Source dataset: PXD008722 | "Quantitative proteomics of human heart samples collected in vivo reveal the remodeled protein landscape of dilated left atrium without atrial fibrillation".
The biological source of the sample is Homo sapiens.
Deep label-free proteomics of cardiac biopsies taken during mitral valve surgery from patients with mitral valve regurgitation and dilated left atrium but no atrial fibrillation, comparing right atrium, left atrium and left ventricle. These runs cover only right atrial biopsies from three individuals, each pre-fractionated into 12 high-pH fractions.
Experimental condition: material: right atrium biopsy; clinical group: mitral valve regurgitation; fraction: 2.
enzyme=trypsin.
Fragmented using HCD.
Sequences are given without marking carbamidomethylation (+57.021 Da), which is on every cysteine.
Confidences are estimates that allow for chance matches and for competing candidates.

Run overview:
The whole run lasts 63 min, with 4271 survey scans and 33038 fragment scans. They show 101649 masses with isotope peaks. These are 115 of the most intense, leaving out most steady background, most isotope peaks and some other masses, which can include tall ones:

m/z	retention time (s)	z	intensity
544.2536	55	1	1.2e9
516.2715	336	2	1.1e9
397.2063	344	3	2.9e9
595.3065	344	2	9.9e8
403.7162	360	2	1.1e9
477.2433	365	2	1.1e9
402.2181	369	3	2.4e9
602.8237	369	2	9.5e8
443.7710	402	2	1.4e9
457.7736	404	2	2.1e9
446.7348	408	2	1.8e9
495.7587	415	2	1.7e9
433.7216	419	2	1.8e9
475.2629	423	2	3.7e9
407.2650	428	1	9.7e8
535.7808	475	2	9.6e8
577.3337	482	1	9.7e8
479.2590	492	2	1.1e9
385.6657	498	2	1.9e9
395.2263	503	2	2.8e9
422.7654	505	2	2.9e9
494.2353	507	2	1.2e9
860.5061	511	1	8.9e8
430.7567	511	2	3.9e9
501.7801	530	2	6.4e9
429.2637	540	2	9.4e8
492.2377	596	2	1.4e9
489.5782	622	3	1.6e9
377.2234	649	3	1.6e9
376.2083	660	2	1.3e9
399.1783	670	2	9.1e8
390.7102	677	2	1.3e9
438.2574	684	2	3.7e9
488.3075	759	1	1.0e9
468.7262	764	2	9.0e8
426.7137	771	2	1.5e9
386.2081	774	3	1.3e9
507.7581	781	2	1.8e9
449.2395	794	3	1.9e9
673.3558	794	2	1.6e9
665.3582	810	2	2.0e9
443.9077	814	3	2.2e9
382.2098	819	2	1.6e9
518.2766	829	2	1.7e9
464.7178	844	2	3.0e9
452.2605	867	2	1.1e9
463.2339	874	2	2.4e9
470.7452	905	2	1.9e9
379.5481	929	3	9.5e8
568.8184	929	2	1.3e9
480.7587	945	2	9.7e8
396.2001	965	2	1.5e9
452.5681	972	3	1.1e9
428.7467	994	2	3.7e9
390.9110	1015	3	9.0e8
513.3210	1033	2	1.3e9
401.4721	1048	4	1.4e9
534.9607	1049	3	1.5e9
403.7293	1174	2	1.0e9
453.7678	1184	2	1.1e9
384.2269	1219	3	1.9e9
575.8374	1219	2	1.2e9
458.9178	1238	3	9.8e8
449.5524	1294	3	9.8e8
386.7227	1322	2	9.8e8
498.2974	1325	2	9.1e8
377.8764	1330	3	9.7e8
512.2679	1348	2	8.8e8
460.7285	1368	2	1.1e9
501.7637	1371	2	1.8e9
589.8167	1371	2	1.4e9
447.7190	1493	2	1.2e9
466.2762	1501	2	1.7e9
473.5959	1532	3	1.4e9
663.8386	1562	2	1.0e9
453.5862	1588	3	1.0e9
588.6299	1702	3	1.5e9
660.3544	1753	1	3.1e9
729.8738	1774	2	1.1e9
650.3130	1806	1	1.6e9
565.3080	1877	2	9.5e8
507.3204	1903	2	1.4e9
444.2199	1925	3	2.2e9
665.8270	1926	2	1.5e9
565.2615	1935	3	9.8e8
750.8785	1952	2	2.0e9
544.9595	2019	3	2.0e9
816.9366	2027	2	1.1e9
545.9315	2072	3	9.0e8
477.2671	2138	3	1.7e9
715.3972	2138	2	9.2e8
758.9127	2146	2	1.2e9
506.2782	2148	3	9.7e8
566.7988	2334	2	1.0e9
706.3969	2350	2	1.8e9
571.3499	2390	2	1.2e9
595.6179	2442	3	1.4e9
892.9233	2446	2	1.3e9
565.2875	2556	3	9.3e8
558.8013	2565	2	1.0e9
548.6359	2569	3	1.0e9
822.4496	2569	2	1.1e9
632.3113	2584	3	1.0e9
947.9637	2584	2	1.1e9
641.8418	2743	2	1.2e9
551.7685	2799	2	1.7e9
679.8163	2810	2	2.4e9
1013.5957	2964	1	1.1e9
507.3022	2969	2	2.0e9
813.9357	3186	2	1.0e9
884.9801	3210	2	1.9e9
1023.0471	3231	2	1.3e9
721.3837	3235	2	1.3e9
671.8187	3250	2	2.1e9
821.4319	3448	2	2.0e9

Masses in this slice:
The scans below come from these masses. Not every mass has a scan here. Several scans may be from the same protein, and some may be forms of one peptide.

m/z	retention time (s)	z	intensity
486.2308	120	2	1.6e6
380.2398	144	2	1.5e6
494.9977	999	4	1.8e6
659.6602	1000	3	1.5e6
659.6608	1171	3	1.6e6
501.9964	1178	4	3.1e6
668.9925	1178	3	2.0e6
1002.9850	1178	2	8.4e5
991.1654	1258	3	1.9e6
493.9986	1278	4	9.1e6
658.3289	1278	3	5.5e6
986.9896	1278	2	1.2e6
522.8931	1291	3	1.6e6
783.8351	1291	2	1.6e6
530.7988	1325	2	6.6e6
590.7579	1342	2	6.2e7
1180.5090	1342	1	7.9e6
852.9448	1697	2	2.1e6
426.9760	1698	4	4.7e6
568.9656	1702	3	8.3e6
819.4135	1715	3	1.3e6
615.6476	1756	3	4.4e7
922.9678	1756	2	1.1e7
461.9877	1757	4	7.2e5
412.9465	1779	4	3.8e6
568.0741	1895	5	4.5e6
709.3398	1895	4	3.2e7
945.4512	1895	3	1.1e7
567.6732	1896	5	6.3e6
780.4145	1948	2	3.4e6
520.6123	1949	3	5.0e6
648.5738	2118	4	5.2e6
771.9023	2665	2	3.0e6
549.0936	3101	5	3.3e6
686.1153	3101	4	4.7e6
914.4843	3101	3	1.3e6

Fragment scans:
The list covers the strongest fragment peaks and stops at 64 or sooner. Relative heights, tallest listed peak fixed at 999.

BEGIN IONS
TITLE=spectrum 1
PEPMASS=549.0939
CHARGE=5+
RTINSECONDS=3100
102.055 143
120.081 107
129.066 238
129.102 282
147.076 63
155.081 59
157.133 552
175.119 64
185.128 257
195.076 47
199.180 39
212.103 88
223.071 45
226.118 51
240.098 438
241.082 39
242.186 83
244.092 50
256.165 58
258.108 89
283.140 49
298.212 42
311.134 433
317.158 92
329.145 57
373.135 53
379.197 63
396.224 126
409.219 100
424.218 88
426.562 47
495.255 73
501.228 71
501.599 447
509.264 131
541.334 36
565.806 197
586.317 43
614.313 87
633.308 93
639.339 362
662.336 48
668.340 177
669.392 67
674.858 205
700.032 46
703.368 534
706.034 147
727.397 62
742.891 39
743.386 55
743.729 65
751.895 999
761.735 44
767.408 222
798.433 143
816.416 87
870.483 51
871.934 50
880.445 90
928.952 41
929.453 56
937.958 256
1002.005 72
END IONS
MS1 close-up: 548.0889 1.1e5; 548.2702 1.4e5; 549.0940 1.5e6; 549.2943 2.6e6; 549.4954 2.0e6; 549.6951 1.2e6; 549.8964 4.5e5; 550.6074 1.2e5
Peaks accounted for: 175.12 y1; 409.22 y3; 633.31 y5; 317.16 y5 2+; 509.26 y8 2+; 565.81 y9 2+; 639.34 y10 2+; 426.56 y10 3+; 674.86 y11 2+; 703.37 y12 2+; 751.90 y13 2+; 501.60 y13 3+; 816.42 y14 2+; 880.45 y15 2+; 937.96 y16 2+; 1002.01 y17 2+; 668.34 y17 3+; 706.03 y18 3+; 743.73 y19 3+; 767.41 y20 3+; 258.11 b2; 329.15 b3; 742.89 y13-H2O 2+; 743.39 y13-NH3 2+; 871.93 y15-NH3 2+; 928.95 y16-H2O 2+; 929.45 y16-NH3 2+; 240.10 b2-H2O; 241.08 b2-NH3; 311.13 b3-H2O; 424.22 b4-H2O; 495.26 b5-H2O; 102.06 a1; 129.07 internal-GA; 155.08 internal-PG; 157.13 internal-AI-CO; 185.13 internal-AI; 226.12 internal-PGA; 242.19 internal-LK; 244.09 internal-DQ; 256.17 internal-AIA; 298.21 internal-IAL; 373.14 internal-DQE; 501.23 internal-KDQE; 120.08 immonium F
Candidates:
1. EQAIALLKDQEPGAFIIRDSHSFR	99%
Protein: Tensin-1 (TNS1, Q9HBL0)

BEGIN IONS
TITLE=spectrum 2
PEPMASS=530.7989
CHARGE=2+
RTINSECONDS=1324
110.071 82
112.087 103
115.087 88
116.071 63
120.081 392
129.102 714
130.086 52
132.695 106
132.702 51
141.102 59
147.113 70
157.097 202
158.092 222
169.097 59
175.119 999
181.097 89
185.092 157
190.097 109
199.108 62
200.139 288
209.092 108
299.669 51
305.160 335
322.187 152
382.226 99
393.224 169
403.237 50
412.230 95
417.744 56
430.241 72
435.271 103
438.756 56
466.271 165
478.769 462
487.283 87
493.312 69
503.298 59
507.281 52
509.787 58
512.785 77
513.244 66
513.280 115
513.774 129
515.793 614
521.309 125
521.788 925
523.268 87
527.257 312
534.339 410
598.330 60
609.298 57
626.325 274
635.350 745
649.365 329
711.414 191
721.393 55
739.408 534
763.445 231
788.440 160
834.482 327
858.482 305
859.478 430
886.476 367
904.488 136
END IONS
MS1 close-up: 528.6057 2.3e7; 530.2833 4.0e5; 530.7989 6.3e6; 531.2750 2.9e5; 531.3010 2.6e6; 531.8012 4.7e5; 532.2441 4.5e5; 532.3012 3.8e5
Peaks accounted for: 175.12 y1; 322.19 y2; 435.27 y3; 534.34 y4; 649.37 y5; 403.24 y6 2+; 438.76 y7 2+; 487.28 y8 2+; 185.09 b2; 412.23 b4; 527.26 b5; 626.33 b6; 739.41 b7; 886.48 b8; 158.09 y1-NH3; 305.16 y2-NH3; 788.44 y6-NH3; 859.48 y7-NH3; 430.24 y7-NH3 2+; 478.77 y8-NH3 2+; 609.30 b6-NH3; 721.39 b7-H2O; 157.10 a2; 598.33 a6; 711.41 a7; 858.48 a8; 521.79 precursor-H2O 2+; 141.10 internal-PA-CO; 169.10 internal-PA; 112.09 immonium R-NH3; 120.08 immonium F
Candidates:
1. SPARDVIFR	99%
Protein: Tensin-1 (TNS1, Q9HBL0)

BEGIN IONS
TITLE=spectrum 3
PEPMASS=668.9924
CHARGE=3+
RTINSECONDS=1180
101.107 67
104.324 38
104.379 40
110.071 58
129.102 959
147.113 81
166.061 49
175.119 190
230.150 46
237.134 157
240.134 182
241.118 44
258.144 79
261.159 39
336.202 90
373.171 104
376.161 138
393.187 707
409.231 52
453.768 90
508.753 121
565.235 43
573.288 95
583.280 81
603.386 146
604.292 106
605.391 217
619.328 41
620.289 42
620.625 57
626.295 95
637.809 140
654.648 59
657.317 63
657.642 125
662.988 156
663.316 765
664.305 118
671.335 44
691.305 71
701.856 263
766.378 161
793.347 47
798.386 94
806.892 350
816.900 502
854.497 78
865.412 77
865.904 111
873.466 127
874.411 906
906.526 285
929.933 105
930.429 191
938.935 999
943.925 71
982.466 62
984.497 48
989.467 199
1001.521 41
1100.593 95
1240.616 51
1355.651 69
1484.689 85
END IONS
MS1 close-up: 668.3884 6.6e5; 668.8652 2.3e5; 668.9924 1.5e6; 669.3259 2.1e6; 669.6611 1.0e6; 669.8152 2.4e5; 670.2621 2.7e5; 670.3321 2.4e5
Peaks accounted for: 175.12 y1; 393.19 y2; 565.24 y4; 664.31 y5; 793.35 y6; 989.47 y8; 573.29 y9 2+; 637.81 y10 2+; 701.86 y11 2+; 766.38 y12 2+; 816.90 y13 2+; 874.41 y14 2+; 583.28 y14 3+; 938.94 y15 2+; 626.30 y15 3+; 258.14 b2; 373.17 b3; 508.75 b8 2+; 671.34 b11 2+; 806.89 b14 2+; 376.16 y2-NH3; 865.41 y14-H2O 2+; 865.90 y14-NH3 2+; 929.93 y15-H2O 2+; 930.43 y15-NH3 2+; 240.13 b2-H2O; 241.12 b2-NH3; 798.39 b14-NH3 2+; 101.11 a1; 230.15 a2; 662.99 precursor-H2O 3+; 663.32 precursor-NH3 3+
Candidates:
1. KEDTEKERPVEVGDW[Dioxidation]R	90%
Protein: Troponin I, slow skeletal muscle (TNNI1, P19237)

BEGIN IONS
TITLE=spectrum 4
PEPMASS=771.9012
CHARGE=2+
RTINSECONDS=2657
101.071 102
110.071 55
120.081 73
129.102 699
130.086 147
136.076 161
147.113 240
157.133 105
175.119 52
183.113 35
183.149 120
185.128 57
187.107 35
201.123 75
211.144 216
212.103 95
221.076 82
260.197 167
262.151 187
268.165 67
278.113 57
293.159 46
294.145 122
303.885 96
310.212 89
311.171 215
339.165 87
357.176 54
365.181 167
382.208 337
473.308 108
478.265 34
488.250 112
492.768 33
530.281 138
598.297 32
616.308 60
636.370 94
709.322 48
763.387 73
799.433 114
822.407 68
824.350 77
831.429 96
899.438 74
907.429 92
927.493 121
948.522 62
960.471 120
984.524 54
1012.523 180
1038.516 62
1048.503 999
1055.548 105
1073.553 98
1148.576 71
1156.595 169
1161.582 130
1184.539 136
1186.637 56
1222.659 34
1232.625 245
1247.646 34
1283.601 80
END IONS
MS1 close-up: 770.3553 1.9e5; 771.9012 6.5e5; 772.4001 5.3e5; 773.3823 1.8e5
Peaks accounted for: 147.11 y1; 260.20 y2; 473.31 y4; 636.37 y5; 799.43 y6; 927.49 y7; 1055.55 y8; 1156.60 y9; 488.25 b4; 616.31 b5; 907.43 b7; 1184.54 b9; 1283.60 b10; 129.10 y1-H2O; 130.09 y1-NH3; 1038.52 y8-NH3; 598.30 b5-H2O; 763.39 precursor-NH3 2+; 101.07 immonium Q; 120.08 immonium F; 136.08 immonium Y
Candidates:
1. [Gln->pyro-Glu]-QFKTQQYYNVLK	99%
Protein: Medium-chain acyl-CoA ligase ACSF2, mitochondrial (ACSF2, Q96CM8)

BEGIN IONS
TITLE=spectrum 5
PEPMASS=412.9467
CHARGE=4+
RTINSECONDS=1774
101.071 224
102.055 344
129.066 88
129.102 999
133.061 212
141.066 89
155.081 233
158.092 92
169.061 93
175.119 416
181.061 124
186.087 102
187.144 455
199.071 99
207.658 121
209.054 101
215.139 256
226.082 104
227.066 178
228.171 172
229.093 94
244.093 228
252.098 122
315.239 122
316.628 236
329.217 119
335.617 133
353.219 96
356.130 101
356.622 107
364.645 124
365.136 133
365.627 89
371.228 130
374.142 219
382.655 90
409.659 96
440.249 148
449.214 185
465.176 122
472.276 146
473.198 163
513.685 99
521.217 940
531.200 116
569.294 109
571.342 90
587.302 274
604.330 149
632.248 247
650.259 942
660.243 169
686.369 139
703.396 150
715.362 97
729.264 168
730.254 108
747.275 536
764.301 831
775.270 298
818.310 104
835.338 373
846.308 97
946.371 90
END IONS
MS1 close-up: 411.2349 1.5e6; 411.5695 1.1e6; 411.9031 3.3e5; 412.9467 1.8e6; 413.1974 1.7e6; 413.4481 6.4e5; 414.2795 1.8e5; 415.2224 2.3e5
Peaks accounted for: 175.12 y1; 186.09 b2; 531.20 b6; 660.24 b7; 473.20 b9 2+; 169.06 b2-NH3; 158.09 a2; 632.25 a7; 102.06 immonium E
Candidates:
1. NAAGGCEREPQ[Deamidated]SLTR picked at isotope +2	30%
2. N[Deamidated]AAGGCEREPQSLTR picked at isotope +2	10%
Protein: E3 ubiquitin-protein ligase parkin (PRKN, O60260), if the peptide is right

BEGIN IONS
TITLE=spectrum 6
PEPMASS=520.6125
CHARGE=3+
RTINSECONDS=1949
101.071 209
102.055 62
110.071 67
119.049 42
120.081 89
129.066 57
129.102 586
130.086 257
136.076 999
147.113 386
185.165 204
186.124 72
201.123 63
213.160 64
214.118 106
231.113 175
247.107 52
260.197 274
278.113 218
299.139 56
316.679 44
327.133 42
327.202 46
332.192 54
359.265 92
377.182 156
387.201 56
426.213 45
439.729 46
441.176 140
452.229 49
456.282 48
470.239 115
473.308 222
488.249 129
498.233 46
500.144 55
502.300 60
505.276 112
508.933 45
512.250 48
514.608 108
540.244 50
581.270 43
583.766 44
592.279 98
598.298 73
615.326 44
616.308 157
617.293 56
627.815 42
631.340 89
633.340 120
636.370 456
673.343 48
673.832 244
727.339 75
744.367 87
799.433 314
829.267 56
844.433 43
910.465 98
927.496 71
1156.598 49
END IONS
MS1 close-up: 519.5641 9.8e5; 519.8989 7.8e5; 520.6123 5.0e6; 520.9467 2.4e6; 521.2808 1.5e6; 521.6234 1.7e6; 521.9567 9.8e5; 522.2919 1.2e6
Compared with scan 4, the neutral mass is about 17.03 Da heavier. The peaks in common include scan 4's y1, y2, y4, y5, y6, y7 and y9. Shifted by that mass: that scan's b4 to 505.28, b5 to 633.34.
Peaks accounted for: 147.11 y1; 260.20 y2; 359.27 y3; 473.31 y4; 636.37 y5; 799.43 y6; 927.50 y7; 1156.60 y9; 505.28 b4; 633.34 b5; 129.10 y1-H2O; 130.09 y1-NH3; 456.28 y4-NH3; 910.47 y7-NH3; 387.20 b3-NH3; 488.25 b4-NH3; 615.33 b5-H2O; 616.31 b5-NH3; 744.37 b6-NH3; 592.28 b9-H2O 2+; 101.07 a1; 514.61 precursor-H2O 3+; 185.17 internal-VL-CO; 186.12 internal-NV-CO; 213.16 internal-VL; 214.12 internal-NV; 278.11 internal-YN; 299.14 internal-YY-CO; 327.13 internal-YY; 327.20 internal-NVL; 377.18 internal-YNV; 441.18 internal-YYN; 540.24 internal-YYNV; 120.08 immonium F; 136.08 immonium Y
Candidates:
1. QFKTQQYYNVLK	99%
Protein: Medium-chain acyl-CoA ligase ACSF2, mitochondrial (ACSF2, Q96CM8)

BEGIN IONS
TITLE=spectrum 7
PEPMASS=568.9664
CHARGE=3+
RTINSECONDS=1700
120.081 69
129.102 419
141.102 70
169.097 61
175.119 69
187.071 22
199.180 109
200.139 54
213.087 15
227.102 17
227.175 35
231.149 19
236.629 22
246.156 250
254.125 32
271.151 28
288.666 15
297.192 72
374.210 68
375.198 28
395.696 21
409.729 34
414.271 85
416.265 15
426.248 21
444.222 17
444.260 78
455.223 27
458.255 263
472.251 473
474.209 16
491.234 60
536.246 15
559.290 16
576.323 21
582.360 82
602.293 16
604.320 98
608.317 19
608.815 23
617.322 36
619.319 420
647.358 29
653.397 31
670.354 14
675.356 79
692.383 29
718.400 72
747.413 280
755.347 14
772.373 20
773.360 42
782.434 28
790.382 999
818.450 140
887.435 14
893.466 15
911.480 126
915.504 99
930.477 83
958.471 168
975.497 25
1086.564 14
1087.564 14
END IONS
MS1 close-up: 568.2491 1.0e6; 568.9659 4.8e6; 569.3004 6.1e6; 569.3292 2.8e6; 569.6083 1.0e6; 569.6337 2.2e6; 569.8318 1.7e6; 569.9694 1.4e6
Peaks accounted for: 175.12 y1; 246.16 y2; 375.20 y3; 472.25 y4; 236.63 y4 2+; 619.32 y5; 747.41 y6; 374.21 y6 2+; 818.45 y7; 409.73 y7 2+; 915.50 y8; 458.26 y8 2+; 271.15 b2; 491.23 b4; 604.32 b5; 675.36 b6; 790.38 b7; 395.70 b7 2+; 887.44 b8; 444.22 b8 2+; 958.47 b9; 1086.56 b10; 617.32 b11 2+; 455.22 y4-NH3; 602.29 y5-NH3; 254.13 b2-NH3; 474.21 b4-NH3; 772.37 b7-H2O; 773.36 b7-NH3; 608.32 b11-H2O 2+; 576.32 a5; 647.36 a6; 930.48 a9; 141.10 internal-PA-CO; 169.10 internal-PA; 187.07 internal-AD; 200.14 internal-AK; 213.09 internal-DP; 227.10 internal-PE; 297.19 internal-PAK; 444.26 internal-PAKF; 670.35 internal-PAKFPE; 120.08 immonium F; 608.82 b11-H2O 2+ iso1; 1087.56 b10 iso1
Candidates:
1. NRGYLADPAKFPEAR	99%
Protein: Large ribosomal subunit protein uL15m (MRPL15, Q9P015)
Likely also present: IIEEAPAPGIK (2+), giving 227.18 b2; 414.27 y4; 582.36 y6; 653.40 y7; 782.43 y8; 911.48 y9

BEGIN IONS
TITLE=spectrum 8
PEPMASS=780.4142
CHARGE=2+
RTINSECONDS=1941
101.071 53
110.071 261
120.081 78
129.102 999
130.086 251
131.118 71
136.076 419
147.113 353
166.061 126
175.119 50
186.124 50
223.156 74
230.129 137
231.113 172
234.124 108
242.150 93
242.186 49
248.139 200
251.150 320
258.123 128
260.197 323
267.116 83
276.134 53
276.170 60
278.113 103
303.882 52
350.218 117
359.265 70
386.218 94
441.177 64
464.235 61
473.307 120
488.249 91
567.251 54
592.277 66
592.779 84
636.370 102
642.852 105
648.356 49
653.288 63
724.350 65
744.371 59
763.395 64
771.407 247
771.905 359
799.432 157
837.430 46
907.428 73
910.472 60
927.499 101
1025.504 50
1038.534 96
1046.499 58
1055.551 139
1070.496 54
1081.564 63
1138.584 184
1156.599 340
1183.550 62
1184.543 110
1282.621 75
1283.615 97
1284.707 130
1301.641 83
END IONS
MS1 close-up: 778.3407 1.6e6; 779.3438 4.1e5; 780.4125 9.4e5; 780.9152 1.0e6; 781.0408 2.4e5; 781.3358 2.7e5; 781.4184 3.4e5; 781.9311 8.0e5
The same neutral mass as scan 6, in a different charge state and at about the same time. The peaks in common include scan 6's y1, y2, y3, y4, y5, y6, y7 and y9.
Peaks accounted for: 147.11 y1; 260.20 y2; 359.27 y3; 473.31 y4; 636.37 y5; 799.43 y6; 927.50 y7; 1055.55 y8; 1156.60 y9; 642.85 y10 2+; 276.13 b2; 129.10 y1-H2O; 130.09 y1-NH3; 242.19 y2-H2O; 910.47 y7-NH3; 1138.58 y9-H2O; 258.12 b2-H2O; 386.22 b3-H2O; 488.25 b4-NH3; 744.37 b6-NH3; 907.43 b7-NH3; 1070.50 b8-NH3; 1183.55 b9-H2O; 1184.54 b9-NH3; 592.28 b9-H2O 2+; 1282.62 b10-H2O; 1283.62 b10-NH3; 101.07 a1; 248.14 a2; 771.41 precursor-H2O 2+; 771.91 precursor-NH3 2+; 276.17 internal-FK; 278.11 internal-YN; 441.18 internal-YYN; 120.08 immonium F; 136.08 immonium Y; 592.78 b9-H2O 2+ iso1
Candidates:
1. QFKTQQYYNVLK	99%
Protein: Medium-chain acyl-CoA ligase ACSF2, mitochondrial (ACSF2, Q96CM8)

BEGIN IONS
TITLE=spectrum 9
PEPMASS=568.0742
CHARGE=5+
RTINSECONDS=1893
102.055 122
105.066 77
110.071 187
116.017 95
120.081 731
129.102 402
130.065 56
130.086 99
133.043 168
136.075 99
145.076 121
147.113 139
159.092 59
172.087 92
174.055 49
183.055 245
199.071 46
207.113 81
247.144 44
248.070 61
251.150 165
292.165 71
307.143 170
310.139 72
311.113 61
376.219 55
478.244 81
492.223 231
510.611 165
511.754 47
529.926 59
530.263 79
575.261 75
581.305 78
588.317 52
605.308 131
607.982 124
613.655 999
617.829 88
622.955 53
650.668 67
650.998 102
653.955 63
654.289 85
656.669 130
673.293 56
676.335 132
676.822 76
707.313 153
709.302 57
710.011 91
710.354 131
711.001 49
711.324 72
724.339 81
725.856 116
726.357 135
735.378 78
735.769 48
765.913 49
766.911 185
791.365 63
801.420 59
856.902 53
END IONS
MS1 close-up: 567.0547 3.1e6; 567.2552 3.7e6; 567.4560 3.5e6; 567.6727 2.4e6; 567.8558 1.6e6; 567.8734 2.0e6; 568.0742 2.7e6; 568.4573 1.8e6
Peaks accounted for: 147.11 y1; 307.14 y2; 492.22 y4; 605.31 y5; 510.61 y13 3+; 581.31 y15 3+; 613.66 y16 3+; 656.67 y17 3+; 710.01 y18 3+; 292.17 b2; 478.24 b3; 707.31 b5; 673.29 b16 3+; 129.10 y1-H2O; 130.09 y1-NH3; 575.26 b4-NH3; 310.14 internal-PPD; 102.06 immonium E; 133.04 immonium C(cam); 136.08 immonium Y; 159.09 immonium W
Candidates:
1. KYWNDCEPPDSRRPSEIVIGQCK picked at isotope +2	99%
Protein: Histidine-rich glycoprotein (HRG, P04196)

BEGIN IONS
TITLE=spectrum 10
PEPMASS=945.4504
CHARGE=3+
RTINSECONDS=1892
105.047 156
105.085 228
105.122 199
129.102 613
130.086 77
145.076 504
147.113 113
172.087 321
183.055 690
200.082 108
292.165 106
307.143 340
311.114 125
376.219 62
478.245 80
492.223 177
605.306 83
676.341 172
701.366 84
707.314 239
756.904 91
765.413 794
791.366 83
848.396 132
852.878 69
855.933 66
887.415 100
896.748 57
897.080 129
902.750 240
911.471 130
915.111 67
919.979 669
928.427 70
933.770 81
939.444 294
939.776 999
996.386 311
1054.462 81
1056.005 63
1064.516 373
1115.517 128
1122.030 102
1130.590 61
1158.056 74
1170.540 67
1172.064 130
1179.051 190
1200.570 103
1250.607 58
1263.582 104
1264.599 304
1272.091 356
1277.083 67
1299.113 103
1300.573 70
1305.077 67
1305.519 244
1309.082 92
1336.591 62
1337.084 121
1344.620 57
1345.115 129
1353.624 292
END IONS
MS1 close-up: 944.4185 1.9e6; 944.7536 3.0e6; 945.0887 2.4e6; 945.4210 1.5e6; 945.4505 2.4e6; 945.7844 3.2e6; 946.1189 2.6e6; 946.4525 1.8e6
Peaks accounted for: 147.11 y1; 307.14 y2; 492.22 y4; 605.31 y5; 1130.59 y10; 765.41 y13 2+; 919.98 y16 2+; 1064.52 y18 2+; 1122.03 y19 2+; 1179.05 y20 2+; 1272.09 y21 2+; 848.40 y21 3+; 1353.62 y22 2+; 902.75 y22 3+; 292.17 b2; 478.25 b3; 707.31 b5; 996.39 b7; 1305.52 b10; 852.88 b13 2+; 1115.52 b18 2+; 1172.06 b19 2+; 1200.57 b20 2+; 1264.60 b21 2+; 1344.62 b22 2+; 129.10 y1-H2O; 130.09 y1-NH3; 756.90 y13-NH3 2+; 911.47 y16-NH3 2+; 1056.01 y18-NH3 2+; 1170.54 y20-NH3 2+; 1263.58 y21-NH3 2+; 1345.12 y22-NH3 2+; 939.44 precursor-H2O 3+; 939.78 precursor-NH3 3+
Candidates:
1. KYWNDCEPPDSRRPSEIVIGQCK	99%
Protein: Histidine-rich glycoprotein (HRG, P04196)

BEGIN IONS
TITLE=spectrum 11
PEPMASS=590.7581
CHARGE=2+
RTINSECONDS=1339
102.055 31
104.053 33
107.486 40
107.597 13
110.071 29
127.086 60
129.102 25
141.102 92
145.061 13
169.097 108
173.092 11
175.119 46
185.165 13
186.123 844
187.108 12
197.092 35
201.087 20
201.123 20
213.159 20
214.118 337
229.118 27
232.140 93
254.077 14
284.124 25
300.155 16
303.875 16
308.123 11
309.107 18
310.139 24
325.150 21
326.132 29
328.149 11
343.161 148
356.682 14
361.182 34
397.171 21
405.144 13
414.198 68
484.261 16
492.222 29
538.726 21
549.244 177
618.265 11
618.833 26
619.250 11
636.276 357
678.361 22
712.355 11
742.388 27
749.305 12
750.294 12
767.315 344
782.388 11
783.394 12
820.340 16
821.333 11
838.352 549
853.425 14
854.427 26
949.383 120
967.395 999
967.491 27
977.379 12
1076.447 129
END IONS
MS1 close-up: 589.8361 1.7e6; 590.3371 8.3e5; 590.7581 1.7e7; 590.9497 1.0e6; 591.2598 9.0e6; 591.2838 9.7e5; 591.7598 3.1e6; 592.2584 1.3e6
Peaks accounted for: 175.12 y1; 232.14 y2; 361.18 y3; 492.22 y4; 549.24 y5; 636.28 y6; 767.32 y7; 838.35 y8; 967.40 y9; 214.12 b2; 343.16 b3; 414.20 b4; 618.27 y6-H2O; 619.25 y6-NH3; 749.31 y7-H2O; 750.29 y7-NH3; 821.33 y8-NH3; 197.09 b2-NH3; 325.15 b3-H2O; 326.13 b3-NH3; 397.17 b4-NH3; 186.12 a2; 145.06 internal-SG; 173.09 internal-EA-CO; 201.09 internal-EA; 201.12 internal-VE-CO; 229.12 internal-VE; 300.16 internal-VEA; 405.14 internal-SGME; 102.06 immonium E; 104.05 immonium M
Candidates:
1. NVEAMSGMEGR	99%
Protein: Troponin I, slow skeletal muscle (TNNI1, P19237)

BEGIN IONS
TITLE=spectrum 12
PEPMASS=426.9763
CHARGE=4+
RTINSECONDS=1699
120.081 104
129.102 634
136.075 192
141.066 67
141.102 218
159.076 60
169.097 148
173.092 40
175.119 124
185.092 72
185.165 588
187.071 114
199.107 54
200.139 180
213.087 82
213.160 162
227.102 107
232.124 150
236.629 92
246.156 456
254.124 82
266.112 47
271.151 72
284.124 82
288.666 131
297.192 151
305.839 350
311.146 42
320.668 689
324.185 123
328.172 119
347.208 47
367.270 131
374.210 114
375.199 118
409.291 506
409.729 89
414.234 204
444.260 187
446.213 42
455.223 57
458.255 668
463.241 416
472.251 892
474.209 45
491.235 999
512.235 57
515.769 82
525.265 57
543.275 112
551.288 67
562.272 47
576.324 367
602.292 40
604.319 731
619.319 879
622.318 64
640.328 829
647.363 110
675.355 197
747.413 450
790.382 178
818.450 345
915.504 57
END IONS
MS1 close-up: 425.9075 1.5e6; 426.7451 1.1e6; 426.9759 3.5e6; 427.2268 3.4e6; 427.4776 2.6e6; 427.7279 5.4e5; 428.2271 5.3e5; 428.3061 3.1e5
The same neutral mass as scan 7, in a different charge state and at about the same time. The peaks in common include that scan's y4 2+, y5, y6, y6 2+, y7, y7 2+, y8 and y8 2+.
Peaks accounted for: 175.12 y1; 246.16 y2; 375.20 y3; 472.25 y4; 236.63 y4 2+; 619.32 y5; 747.41 y6; 374.21 y6 2+; 818.45 y7; 409.73 y7 2+; 915.50 y8; 458.26 y8 2+; 305.84 y8 3+; 515.77 y9 2+; 551.29 y10 2+; 271.15 b2; 328.17 b3; 491.24 b4; 604.32 b5; 675.36 b6; 790.38 b7; 455.22 y4-NH3; 602.29 y5-NH3; 254.12 b2-NH3; 311.15 b3-NH3; 474.21 b4-NH3; 463.24 a4; 576.32 a5; 647.36 a6; 141.10 internal-PA-CO; 159.08 internal-AD-CO; 169.10 internal-PA; 185.09 internal-DP-CO; 187.07 internal-AD; 199.11 internal-PE-CO; 200.14 internal-AK; 213.09 internal-DP; 227.10 internal-PE; 284.12 internal-ADP; 297.19 internal-PAK; 347.21 internal-AKF; 444.26 internal-PAKF; 120.08 immonium F; 136.08 immonium Y
Candidates:
1. NRGYLADPAKFPEAR	99%
Protein: Large ribosomal subunit protein uL15m (MRPL15, Q9P015)

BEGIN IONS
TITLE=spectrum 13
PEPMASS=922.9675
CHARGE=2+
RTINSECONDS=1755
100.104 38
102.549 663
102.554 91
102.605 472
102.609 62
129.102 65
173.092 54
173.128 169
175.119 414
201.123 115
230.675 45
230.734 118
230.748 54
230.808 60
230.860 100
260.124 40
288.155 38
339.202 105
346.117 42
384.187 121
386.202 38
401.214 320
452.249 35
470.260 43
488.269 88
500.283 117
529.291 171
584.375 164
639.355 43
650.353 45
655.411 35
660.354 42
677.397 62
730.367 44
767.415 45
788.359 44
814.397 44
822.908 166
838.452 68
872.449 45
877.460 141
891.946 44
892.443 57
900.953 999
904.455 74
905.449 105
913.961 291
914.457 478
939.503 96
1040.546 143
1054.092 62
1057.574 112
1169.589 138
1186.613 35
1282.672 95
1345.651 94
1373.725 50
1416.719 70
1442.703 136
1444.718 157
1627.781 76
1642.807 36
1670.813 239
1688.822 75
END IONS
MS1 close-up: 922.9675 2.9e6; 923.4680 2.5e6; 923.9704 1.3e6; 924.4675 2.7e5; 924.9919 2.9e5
Peaks accounted for: 175.12 y1; 401.21 y3; 500.28 y4; 1057.57 y9; 529.29 y9 2+; 1186.61 y10; 650.35 y11 2+; 730.37 y12 2+; 822.91 y14 2+; 872.45 y15 2+; 201.12 b2; 386.20 b4; 788.36 b7; 1345.65 b12; 1444.72 b13; 1670.81 b15; 384.19 y3-NH3; 639.36 y5-NH3; 767.42 y6-NH3; 838.45 y7-NH3; 939.50 y8-NH3; 1040.55 y9-NH3; 1169.59 y10-NH3; 1282.67 y11-NH3; 1442.70 y12-NH3; 1627.78 y14-NH3; 814.40 y14-NH3 2+; 173.13 a2; 1416.72 a13; 913.96 precursor-H2O 2+; 914.46 precursor-NH3 2+; 173.09 internal-TA; 346.12 internal-GQC
Candidates:
1. TVGQCLETTAQRVPER	99%
Protein: Medium-chain acyl-CoA ligase ACSF2, mitochondrial (ACSF2, Q96CM8)

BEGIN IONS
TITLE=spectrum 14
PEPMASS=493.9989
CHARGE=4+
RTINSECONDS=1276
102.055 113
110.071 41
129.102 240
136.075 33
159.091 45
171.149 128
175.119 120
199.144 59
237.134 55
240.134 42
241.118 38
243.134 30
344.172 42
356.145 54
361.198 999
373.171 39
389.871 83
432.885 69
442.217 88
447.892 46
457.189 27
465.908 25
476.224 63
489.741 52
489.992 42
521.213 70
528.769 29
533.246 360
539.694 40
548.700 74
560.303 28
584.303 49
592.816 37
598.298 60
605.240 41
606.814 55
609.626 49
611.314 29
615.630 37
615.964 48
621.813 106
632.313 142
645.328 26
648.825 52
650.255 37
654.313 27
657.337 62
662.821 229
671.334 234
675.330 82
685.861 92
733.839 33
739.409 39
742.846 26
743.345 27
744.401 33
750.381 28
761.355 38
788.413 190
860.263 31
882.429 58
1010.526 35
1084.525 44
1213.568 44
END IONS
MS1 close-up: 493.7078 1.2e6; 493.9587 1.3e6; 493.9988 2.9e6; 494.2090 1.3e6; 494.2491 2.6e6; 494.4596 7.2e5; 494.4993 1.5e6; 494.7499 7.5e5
Compared with scan 3, this peptide measures about 31.99 Da lighter. Shared peaks include scan 3's b3, b11 2+ and y1. Shifted by that mass, divided by the ion's charge: that scan's y2 to 361.20, y4 to 533.25, y5 to 632.31, y6 to 761.36, y10 2+ to 621.81.
Peaks accounted for: 175.12 y1; 361.20 y2; 476.22 y3; 533.25 y4; 632.31 y5; 761.36 y6; 621.81 y10 2+; 685.86 y11 2+; 750.38 y12 2+; 615.63 y15 3+; 373.17 b3; 606.81 b10 2+; 671.33 b11 2+; 447.89 b11 3+; 344.17 y2-NH3; 743.35 y6-H2O; 240.13 b2-H2O; 241.12 b2-NH3; 356.15 b3-NH3; 457.19 b4-NH3; 598.30 b10-NH3 2+; 662.82 b11-NH3 2+; 489.74 precursor-NH3 4+; 102.06 immonium E; 159.09 immonium W; 489.99 precursor-NH3 4+ iso1; 615.96 y15 3+ iso1
Candidates:
1. KEDTEKERPVEVGDWR	99%
Protein: Troponin I, slow skeletal muscle (TNNI1, P19237)

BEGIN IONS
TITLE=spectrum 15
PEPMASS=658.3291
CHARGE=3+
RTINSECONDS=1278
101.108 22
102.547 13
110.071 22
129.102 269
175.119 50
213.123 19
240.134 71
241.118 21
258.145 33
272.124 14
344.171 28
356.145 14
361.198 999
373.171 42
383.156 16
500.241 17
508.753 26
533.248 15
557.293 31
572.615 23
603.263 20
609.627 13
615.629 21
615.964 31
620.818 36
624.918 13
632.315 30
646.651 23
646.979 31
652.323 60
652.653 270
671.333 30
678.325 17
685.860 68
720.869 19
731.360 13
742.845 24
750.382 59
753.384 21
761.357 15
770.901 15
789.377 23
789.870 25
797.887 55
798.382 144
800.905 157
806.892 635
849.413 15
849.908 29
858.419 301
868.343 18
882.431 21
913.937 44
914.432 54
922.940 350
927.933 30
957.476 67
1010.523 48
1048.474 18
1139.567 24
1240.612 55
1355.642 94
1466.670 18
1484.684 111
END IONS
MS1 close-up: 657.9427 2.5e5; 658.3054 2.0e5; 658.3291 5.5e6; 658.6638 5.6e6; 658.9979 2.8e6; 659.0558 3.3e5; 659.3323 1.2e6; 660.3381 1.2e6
The same neutral mass as scan 14, at another charge and at about the same time. Shared peaks include that scan's y1, y2, y4, y5, y6, y11 2+, y12 2+ and y15 3+.
Peaks accounted for: 175.12 y1; 361.20 y2; 533.25 y4; 632.32 y5; 761.36 y6; 957.48 y8; 557.29 y9 2+; 685.86 y11 2+; 750.38 y12 2+; 800.91 y13 2+; 858.42 y14 2+; 572.62 y14 3+; 922.94 y15 2+; 615.63 y15 3+; 258.15 b2; 373.17 b3; 603.26 b5; 731.36 b6; 508.75 b8 2+; 671.33 b11 2+; 720.87 b12 2+; 806.89 b14 2+; 344.17 y2-NH3; 849.41 y14-H2O 2+; 849.91 y14-NH3 2+; 913.94 y15-H2O 2+; 914.43 y15-NH3 2+; 240.13 b2-H2O; 241.12 b2-NH3; 356.15 b3-NH3; 500.24 b8-NH3 2+; 797.89 b14-H2O 2+; 798.38 b14-NH3 2+; 101.11 a1; 652.32 precursor-H2O 3+; 652.65 precursor-NH3 3+; 272.12 internal-VGD; 615.96 y15 3+ iso1
Candidates:
1. KEDTEKERPVEVGDWR	99%
Protein: Troponin I, slow skeletal muscle (TNNI1, P19237)

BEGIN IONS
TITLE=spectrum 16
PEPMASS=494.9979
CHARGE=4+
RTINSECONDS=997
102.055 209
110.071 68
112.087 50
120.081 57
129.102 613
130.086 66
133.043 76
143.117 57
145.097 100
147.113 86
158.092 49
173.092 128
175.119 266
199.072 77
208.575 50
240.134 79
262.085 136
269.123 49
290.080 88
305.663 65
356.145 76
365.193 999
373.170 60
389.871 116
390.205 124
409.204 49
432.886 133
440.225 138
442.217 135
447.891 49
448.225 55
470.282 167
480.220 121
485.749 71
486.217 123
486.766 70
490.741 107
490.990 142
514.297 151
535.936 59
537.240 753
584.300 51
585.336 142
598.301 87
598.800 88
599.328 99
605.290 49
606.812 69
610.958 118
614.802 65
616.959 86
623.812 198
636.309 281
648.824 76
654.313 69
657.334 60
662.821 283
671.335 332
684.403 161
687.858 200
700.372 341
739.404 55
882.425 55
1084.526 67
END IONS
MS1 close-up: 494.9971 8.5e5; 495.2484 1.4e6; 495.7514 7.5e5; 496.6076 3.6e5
Against scan 14, the neutral mass is about 4.00 Da heavier. Recurring here: that scan's b3, b10 2+, b11 2+, b11 3+ and y1. Moved by the same mass, divided by the ion's charge: scan 14's y2 to 365.19, y3 to 480.22, y4 to 537.24, y5 to 636.31, y10 2+ to 623.81.
Peaks accounted for: 175.12 y1; 365.19 y2; 480.22 y3; 537.24 y4; 269.12 y4 2+; 636.31 y5; 623.81 y10 2+; 687.86 y11 2+; 616.96 y15 3+; 373.17 b3; 606.81 b10 2+; 671.34 b11 2+; 447.89 b11 3+; 158.09 y1-NH3; 614.80 y10-H2O 2+; 240.13 b2-H2O; 356.15 b3-NH3; 598.30 b10-NH3 2+; 662.82 b11-NH3 2+; 490.74 precursor-NH3 4+; 102.06 immonium E; 112.09 immonium R-NH3; 448.23 b11 3+ iso1; 490.99 precursor-NH3 4+ iso1; 598.80 b10-NH3 2+ iso1
Candidates:
1. KEDTEKERPVEVGDW[Trp->Kynurenin]R	90%
Protein: Troponin I, slow skeletal muscle (TNNI1, P19237)

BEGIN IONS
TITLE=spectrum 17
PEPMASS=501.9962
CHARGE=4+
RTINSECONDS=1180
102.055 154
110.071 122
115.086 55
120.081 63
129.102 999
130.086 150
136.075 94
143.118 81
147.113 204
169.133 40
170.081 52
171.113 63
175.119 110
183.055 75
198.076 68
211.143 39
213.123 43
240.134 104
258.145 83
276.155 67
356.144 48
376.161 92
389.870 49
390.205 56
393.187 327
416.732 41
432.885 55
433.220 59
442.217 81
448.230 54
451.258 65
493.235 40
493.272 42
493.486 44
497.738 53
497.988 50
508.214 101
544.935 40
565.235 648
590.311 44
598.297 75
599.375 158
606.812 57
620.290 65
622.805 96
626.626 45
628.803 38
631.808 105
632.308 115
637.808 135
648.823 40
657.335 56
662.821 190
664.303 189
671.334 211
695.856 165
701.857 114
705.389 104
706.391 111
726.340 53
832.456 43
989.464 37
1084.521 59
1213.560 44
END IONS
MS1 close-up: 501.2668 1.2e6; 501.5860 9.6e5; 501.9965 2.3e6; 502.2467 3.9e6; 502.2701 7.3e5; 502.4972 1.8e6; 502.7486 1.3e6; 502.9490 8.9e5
Same neutral mass as scan 3, in a different charge state and at about the same time. Recurring here: scan 3's b11 2+, y1, y2, y4, y5, y8, y10 2+ and y11 2+.
Peaks accounted for: 175.12 y1; 393.19 y2; 508.21 y3; 565.24 y4; 664.30 y5; 989.46 y8; 637.81 y10 2+; 701.86 y11 2+; 544.94 y13 3+; 258.15 b2; 606.81 b10 2+; 671.33 b11 2+; 376.16 y2-NH3; 628.80 y10-H2O 2+; 240.13 b2-H2O; 356.14 b3-NH3; 598.30 b10-NH3 2+; 662.82 b11-NH3 2+; 497.74 precursor-NH3 4+; 102.06 immonium E; 497.99 precursor-NH3 4+ iso1
Candidates:
1. KEDTEKERPVEVGDW[Dioxidation]R	90%
Protein: Troponin I, slow skeletal muscle (TNNI1, P19237)

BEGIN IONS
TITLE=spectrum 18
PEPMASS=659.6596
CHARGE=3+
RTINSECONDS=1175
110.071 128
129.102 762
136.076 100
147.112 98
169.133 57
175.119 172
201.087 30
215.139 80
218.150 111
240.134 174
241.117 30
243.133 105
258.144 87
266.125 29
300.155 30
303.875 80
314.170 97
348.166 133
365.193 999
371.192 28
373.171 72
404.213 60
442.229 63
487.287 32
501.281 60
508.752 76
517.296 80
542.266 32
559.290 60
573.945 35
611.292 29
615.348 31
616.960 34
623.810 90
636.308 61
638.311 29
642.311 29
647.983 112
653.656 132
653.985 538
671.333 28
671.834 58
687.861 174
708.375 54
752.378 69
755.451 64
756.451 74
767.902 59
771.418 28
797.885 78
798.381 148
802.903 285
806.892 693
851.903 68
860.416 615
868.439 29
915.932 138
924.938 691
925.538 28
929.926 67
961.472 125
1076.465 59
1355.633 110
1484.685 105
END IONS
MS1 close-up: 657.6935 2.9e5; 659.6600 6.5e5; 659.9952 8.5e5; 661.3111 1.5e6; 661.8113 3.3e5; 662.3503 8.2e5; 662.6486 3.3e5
Same neutral mass as scan 16, in a different charge state, but 3 min later. Shared peaks include scan 16's b3, b11 2+, y1, y2, y5, y10 2+, y11 2+ and y15 3+.
Peaks accounted for: 175.12 y1; 365.19 y2; 636.31 y5; 961.47 y8; 559.29 y9 2+; 623.81 y10 2+; 687.86 y11 2+; 752.38 y12 2+; 802.90 y13 2+; 573.95 y14 3+; 924.94 y15 2+; 616.96 y15 3+; 258.14 b2; 373.17 b3; 508.75 b8 2+; 671.33 b11 2+; 806.89 b14 2+; 348.17 y2-NH3; 851.90 y14-NH3 2+; 915.93 y15-H2O 2+; 240.13 b2-H2O; 241.12 b2-NH3; 797.89 b14-H2O 2+; 798.38 b14-NH3 2+; 653.66 precursor-H2O 3+; 653.99 precursor-NH3 3+
Candidates:
1. KEDTEKERPVEVGDW[Trp->Kynurenin]R	90%
Protein: Troponin I, slow skeletal muscle (TNNI1, P19237)

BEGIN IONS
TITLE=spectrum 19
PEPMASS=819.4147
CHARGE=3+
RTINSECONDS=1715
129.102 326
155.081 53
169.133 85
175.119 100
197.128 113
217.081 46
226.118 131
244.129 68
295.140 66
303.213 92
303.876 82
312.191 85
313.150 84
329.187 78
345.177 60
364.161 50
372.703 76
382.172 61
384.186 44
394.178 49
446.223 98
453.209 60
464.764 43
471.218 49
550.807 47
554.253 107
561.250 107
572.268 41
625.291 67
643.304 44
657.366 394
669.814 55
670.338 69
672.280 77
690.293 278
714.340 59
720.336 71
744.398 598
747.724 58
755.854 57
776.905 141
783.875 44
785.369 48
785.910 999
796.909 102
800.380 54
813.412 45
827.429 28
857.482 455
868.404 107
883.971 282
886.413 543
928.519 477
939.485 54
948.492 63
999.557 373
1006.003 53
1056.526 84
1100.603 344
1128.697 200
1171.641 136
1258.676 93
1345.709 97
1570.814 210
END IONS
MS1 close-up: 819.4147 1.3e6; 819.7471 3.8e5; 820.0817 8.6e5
Peaks accounted for: 175.12 y1; 303.21 y2; 657.37 y5; 329.19 y5 2+; 744.40 y6; 372.70 y6 2+; 857.48 y7; 928.52 y8; 464.76 y8 2+; 999.56 y9; 1100.60 y10; 550.81 y10 2+; 1171.64 y11; 1258.68 y12; 1345.71 y13; 1570.81 y16; 785.91 y16 2+; 883.97 y18 2+; 948.49 y19 2+; 1006.00 y20 2+; 1056.53 y21 2+; 217.08 b2; 345.18 b3; 446.22 b4; 561.25 b5; 690.29 b6; 394.18 b7 2+; 886.41 b8; 800.38 b17 2+; 776.91 y16-H2O 2+; 939.49 y19-H2O 2+; 672.28 b6-H2O; 868.40 b8-H2O; 669.81 b14-H2O 2+; 720.34 b15-H2O 2+; 755.85 b16-H2O 2+; 813.41 precursor-H2O 3+; 155.08 internal-PG; 169.13 internal-PV-CO; 197.13 internal-PV; 226.12 internal-PQ; 244.13 internal-DK; 295.14 internal-SPQ-H2O; 313.15 internal-SPQ; 471.22 internal-PGASSA
Candidates:
1. TDKTDEPVPGASSATAALSPQEKR	99%
Protein: Tensin-1 (TNS1, Q9HBL0)

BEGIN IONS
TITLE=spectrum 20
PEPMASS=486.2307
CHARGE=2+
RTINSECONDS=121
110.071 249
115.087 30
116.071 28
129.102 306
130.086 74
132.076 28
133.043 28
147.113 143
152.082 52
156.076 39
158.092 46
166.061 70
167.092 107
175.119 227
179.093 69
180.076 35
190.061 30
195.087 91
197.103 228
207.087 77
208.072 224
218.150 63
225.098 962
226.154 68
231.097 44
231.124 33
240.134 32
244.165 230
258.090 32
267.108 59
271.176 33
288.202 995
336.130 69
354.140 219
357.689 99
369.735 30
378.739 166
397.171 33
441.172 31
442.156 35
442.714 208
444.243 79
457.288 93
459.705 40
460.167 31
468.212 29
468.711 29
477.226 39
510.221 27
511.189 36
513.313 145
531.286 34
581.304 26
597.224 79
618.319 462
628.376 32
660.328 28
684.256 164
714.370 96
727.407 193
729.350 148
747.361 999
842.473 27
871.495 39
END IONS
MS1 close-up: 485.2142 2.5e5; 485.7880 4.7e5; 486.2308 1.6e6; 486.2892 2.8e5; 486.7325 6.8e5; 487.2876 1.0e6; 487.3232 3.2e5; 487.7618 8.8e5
Peaks accounted for: 175.12 y1; 288.20 y2; 531.29 y4; 618.32 y5; 747.36 y6; 442.71 y7 2+; 225.10 b2; 354.14 b3; 441.17 b4; 684.26 b6; 158.09 y1-NH3; 271.18 y2-NH3; 729.35 y6-H2O; 207.09 b2-H2O; 336.13 b3-H2O; 197.10 a2; 477.23 precursor-H2O 2+; 267.11 internal-HE; 460.17 internal-ESQD; 110.07 immonium H
Candidates:
1. SHESQDLR	99%
Protein: Histidine-rich glycoprotein (HRG, P04196)

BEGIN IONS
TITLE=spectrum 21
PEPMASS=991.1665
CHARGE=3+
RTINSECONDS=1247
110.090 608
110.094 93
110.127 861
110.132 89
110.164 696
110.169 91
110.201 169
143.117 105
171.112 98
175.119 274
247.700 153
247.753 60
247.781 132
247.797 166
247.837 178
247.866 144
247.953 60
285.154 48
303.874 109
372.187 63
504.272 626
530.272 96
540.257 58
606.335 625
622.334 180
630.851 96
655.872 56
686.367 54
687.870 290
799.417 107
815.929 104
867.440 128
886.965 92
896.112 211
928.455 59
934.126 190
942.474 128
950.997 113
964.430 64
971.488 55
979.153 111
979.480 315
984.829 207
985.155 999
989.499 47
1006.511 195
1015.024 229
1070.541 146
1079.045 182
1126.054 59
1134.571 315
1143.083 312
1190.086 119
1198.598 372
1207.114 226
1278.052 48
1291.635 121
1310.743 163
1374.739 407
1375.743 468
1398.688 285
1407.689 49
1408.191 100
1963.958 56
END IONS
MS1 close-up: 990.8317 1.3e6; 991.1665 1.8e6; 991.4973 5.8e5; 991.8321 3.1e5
Peaks accounted for: 175.12 y1; 504.27 y8 2+; 630.85 y10 2+; 886.97 y14 2+; 951.00 y15 2+; 1015.02 y16 2+; 1079.05 y17 2+; 1143.08 y18 2+; 1207.11 y19 2+; 896.11 y21 3+; 934.13 y22 3+; 171.11 b2; 285.15 b3; 372.19 b4; 1963.96 b16; 1398.69 b23 2+; 622.33 y10-NH3 2+; 686.37 y11-NH3 2+; 942.47 y15-NH3 2+; 1006.51 y16-NH3 2+; 1134.57 y18-NH3 2+; 1198.60 y19-NH3 2+; 1291.64 y20-NH3 2+; 540.26 b5-H2O; 143.12 a2; 984.83 precursor-H2O 3+; 985.16 precursor-NH3 3+
Candidates:
1. GLNSWQQQQQQQQQPRPPPRQQER picked at isotope +1	99%
Protein: Tensin-1 (TNS1, Q9HBL0)

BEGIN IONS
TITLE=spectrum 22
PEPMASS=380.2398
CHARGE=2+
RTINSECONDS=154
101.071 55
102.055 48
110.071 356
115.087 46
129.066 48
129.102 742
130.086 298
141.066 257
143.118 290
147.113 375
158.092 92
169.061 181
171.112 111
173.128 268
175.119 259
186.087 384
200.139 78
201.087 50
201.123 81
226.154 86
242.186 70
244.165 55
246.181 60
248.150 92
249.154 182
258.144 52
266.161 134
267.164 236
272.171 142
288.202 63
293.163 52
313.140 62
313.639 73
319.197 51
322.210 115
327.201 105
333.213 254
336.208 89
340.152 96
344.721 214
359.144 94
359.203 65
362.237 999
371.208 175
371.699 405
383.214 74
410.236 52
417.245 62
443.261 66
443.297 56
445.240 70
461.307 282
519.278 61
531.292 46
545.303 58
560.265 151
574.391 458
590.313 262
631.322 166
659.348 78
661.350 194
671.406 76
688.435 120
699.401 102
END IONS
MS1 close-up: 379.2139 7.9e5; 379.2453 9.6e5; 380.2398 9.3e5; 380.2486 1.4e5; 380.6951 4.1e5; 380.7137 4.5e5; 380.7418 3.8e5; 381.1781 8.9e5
Peaks accounted for: 147.11 y1; 246.18 y2; 333.21 y3; 461.31 y4; 574.39 y5; 688.44 y6; 344.72 y6 2+; 186.09 b2; 129.10 y1-H2O; 130.09 y1-NH3; 443.30 y4-H2O; 671.41 y6-NH3; 336.21 y6-NH3 2+; 169.06 b2-NH3; 410.24 b4-NH3; 158.09 a2; 443.26 internal-NLKS
Candidates:
1. ANLKSVK	99%
Protein: Troponin I, slow skeletal muscle (TNNI1, P19237)

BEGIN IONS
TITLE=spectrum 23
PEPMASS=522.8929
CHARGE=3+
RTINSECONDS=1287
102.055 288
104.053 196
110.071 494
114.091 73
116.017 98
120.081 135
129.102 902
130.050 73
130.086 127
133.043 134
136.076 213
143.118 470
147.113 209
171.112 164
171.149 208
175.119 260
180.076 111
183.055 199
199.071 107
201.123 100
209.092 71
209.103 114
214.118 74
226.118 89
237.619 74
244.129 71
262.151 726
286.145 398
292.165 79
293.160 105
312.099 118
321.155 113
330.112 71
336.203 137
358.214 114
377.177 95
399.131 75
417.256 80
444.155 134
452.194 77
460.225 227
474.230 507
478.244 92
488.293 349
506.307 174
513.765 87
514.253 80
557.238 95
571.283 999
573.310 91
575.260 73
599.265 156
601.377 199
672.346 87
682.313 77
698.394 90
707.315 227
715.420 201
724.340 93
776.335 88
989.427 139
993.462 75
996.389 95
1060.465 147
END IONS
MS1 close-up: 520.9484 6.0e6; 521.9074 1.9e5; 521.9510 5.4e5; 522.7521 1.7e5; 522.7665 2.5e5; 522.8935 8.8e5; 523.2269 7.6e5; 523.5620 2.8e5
Against scan 10, this peptide measures about 1267.67 Da lighter. Recurring here: scan 10's b2, b3, b5 and b7. Shifted by that mass, divided by the ion's charge: that scan's y16 2+ to 286.15 (y5 2+ here).
Peaks accounted for: 175.12 y1; 262.15 y2; 377.18 y3; 474.23 y4; 237.62 y4 2+; 571.28 y5; 286.15 y5 2+; 292.17 b2; 478.24 b3; 707.32 b5; 996.39 b7; 682.31 y6-H2O; 575.26 b4-NH3; 102.06 immonium E; 133.04 immonium C(cam); 136.08 immonium Y
Candidates:
1. KYWNDCEPPDSR	99%
Protein: Histidine-rich glycoprotein (HRG, P04196)

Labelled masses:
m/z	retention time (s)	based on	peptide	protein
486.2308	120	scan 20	SHESQDLR	HRG
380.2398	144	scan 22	ANLKSVK	TNNI1
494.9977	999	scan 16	KEDTEKERPVEVGDW[Trp->Kynurenin]R	TNNI1
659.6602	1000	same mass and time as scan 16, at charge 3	KEDTEKERPVEVGDW[Trp->Kynurenin]R	TNNI1
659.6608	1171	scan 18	KEDTEKERPVEVGDW[Trp->Kynurenin]R	TNNI1
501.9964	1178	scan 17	KEDTEKERPVEVGDW[Dioxidation]R	TNNI1
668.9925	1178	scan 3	KEDTEKERPVEVGDW[Dioxidation]R	TNNI1
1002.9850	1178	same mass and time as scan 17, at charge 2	KEDTEKERPVEVGDW[Dioxidation]R	TNNI1
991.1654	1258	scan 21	GLNSWQQQQQQQQQPRPPPRQQER picked at isotope +1	TNS1
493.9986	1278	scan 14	KEDTEKERPVEVGDWR	TNNI1
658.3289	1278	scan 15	KEDTEKERPVEVGDWR	TNNI1
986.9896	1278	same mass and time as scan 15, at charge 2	KEDTEKERPVEVGDWR	TNNI1
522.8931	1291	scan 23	KYWNDCEPPDSR	HRG
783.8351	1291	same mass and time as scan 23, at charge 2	KYWNDCEPPDSR	HRG
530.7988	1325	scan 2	SPARDVIFR	TNS1
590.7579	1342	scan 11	NVEAMSGMEGR	TNNI1
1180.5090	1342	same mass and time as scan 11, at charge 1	NVEAMSGMEGR	TNNI1
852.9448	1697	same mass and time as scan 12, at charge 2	NRGYLADPAKFPEAR	MRPL15
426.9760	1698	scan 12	NRGYLADPAKFPEAR	MRPL15
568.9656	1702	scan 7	NRGYLADPAKFPEAR	MRPL15
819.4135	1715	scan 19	TDKTDEPVPGASSATAALSPQEKR	TNS1
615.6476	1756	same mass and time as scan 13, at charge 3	TVGQCLETTAQRVPER	ACSF2
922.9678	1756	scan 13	TVGQCLETTAQRVPER	ACSF2
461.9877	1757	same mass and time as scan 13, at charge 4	TVGQCLETTAQRVPER	ACSF2
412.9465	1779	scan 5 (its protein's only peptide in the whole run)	NAAGGCEREPQ[Deamidated]SLTR picked at isotope +2 (only a guess)	PRKN, if the peptide is right (rests on one peptide)
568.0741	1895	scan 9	KYWNDCEPPDSRRPSEIVIGQCK picked at isotope +2	HRG
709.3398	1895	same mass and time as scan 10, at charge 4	KYWNDCEPPDSRRPSEIVIGQCK	HRG
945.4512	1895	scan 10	KYWNDCEPPDSRRPSEIVIGQCK	HRG
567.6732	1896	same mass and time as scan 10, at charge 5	KYWNDCEPPDSRRPSEIVIGQCK	HRG
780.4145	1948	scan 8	QFKTQQYYNVLK	ACSF2
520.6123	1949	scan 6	QFKTQQYYNVLK	ACSF2
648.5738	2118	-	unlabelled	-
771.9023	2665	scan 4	[Gln->pyro-Glu]-QFKTQQYYNVLK	ACSF2
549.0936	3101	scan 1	EQAIALLKDQEPGAFIIRDSHSFR	TNS1
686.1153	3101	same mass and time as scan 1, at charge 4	EQAIALLKDQEPGAFIIRDSHSFR	TNS1
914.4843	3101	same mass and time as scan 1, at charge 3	EQAIALLKDQEPGAFIIRDSHSFR	TNS1

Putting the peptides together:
- Scans 1, 2, 19 and 21: 4 peptides of Tensin-1 (TNS1, Q9HBL0). These scans cover residues 382-390, 540-563, 771-794 and 1575-1598 of its 1839 residues.
- Scans 3, 11, 14, 15, 16, 17, 18 and 22: 3 peptides of Troponin I, slow skeletal muscle (TNNI1, P19237). These scans cover residues 140-162 and 164-174 of its 187 residues.
- Scans 4, 6, 8 and 13: 2 peptides of Medium-chain acyl-CoA ligase ACSF2, mitochondrial (ACSF2, Q96CM8). These scans cover residues 73-88 and 180-191 of its 615 residues.
- Scans 9, 10, 20 and 23: 3 peptides of Histidine-rich glycoprotein (HRG, P04196). These scans cover residues 84-106 and 113-120 of its 525 residues.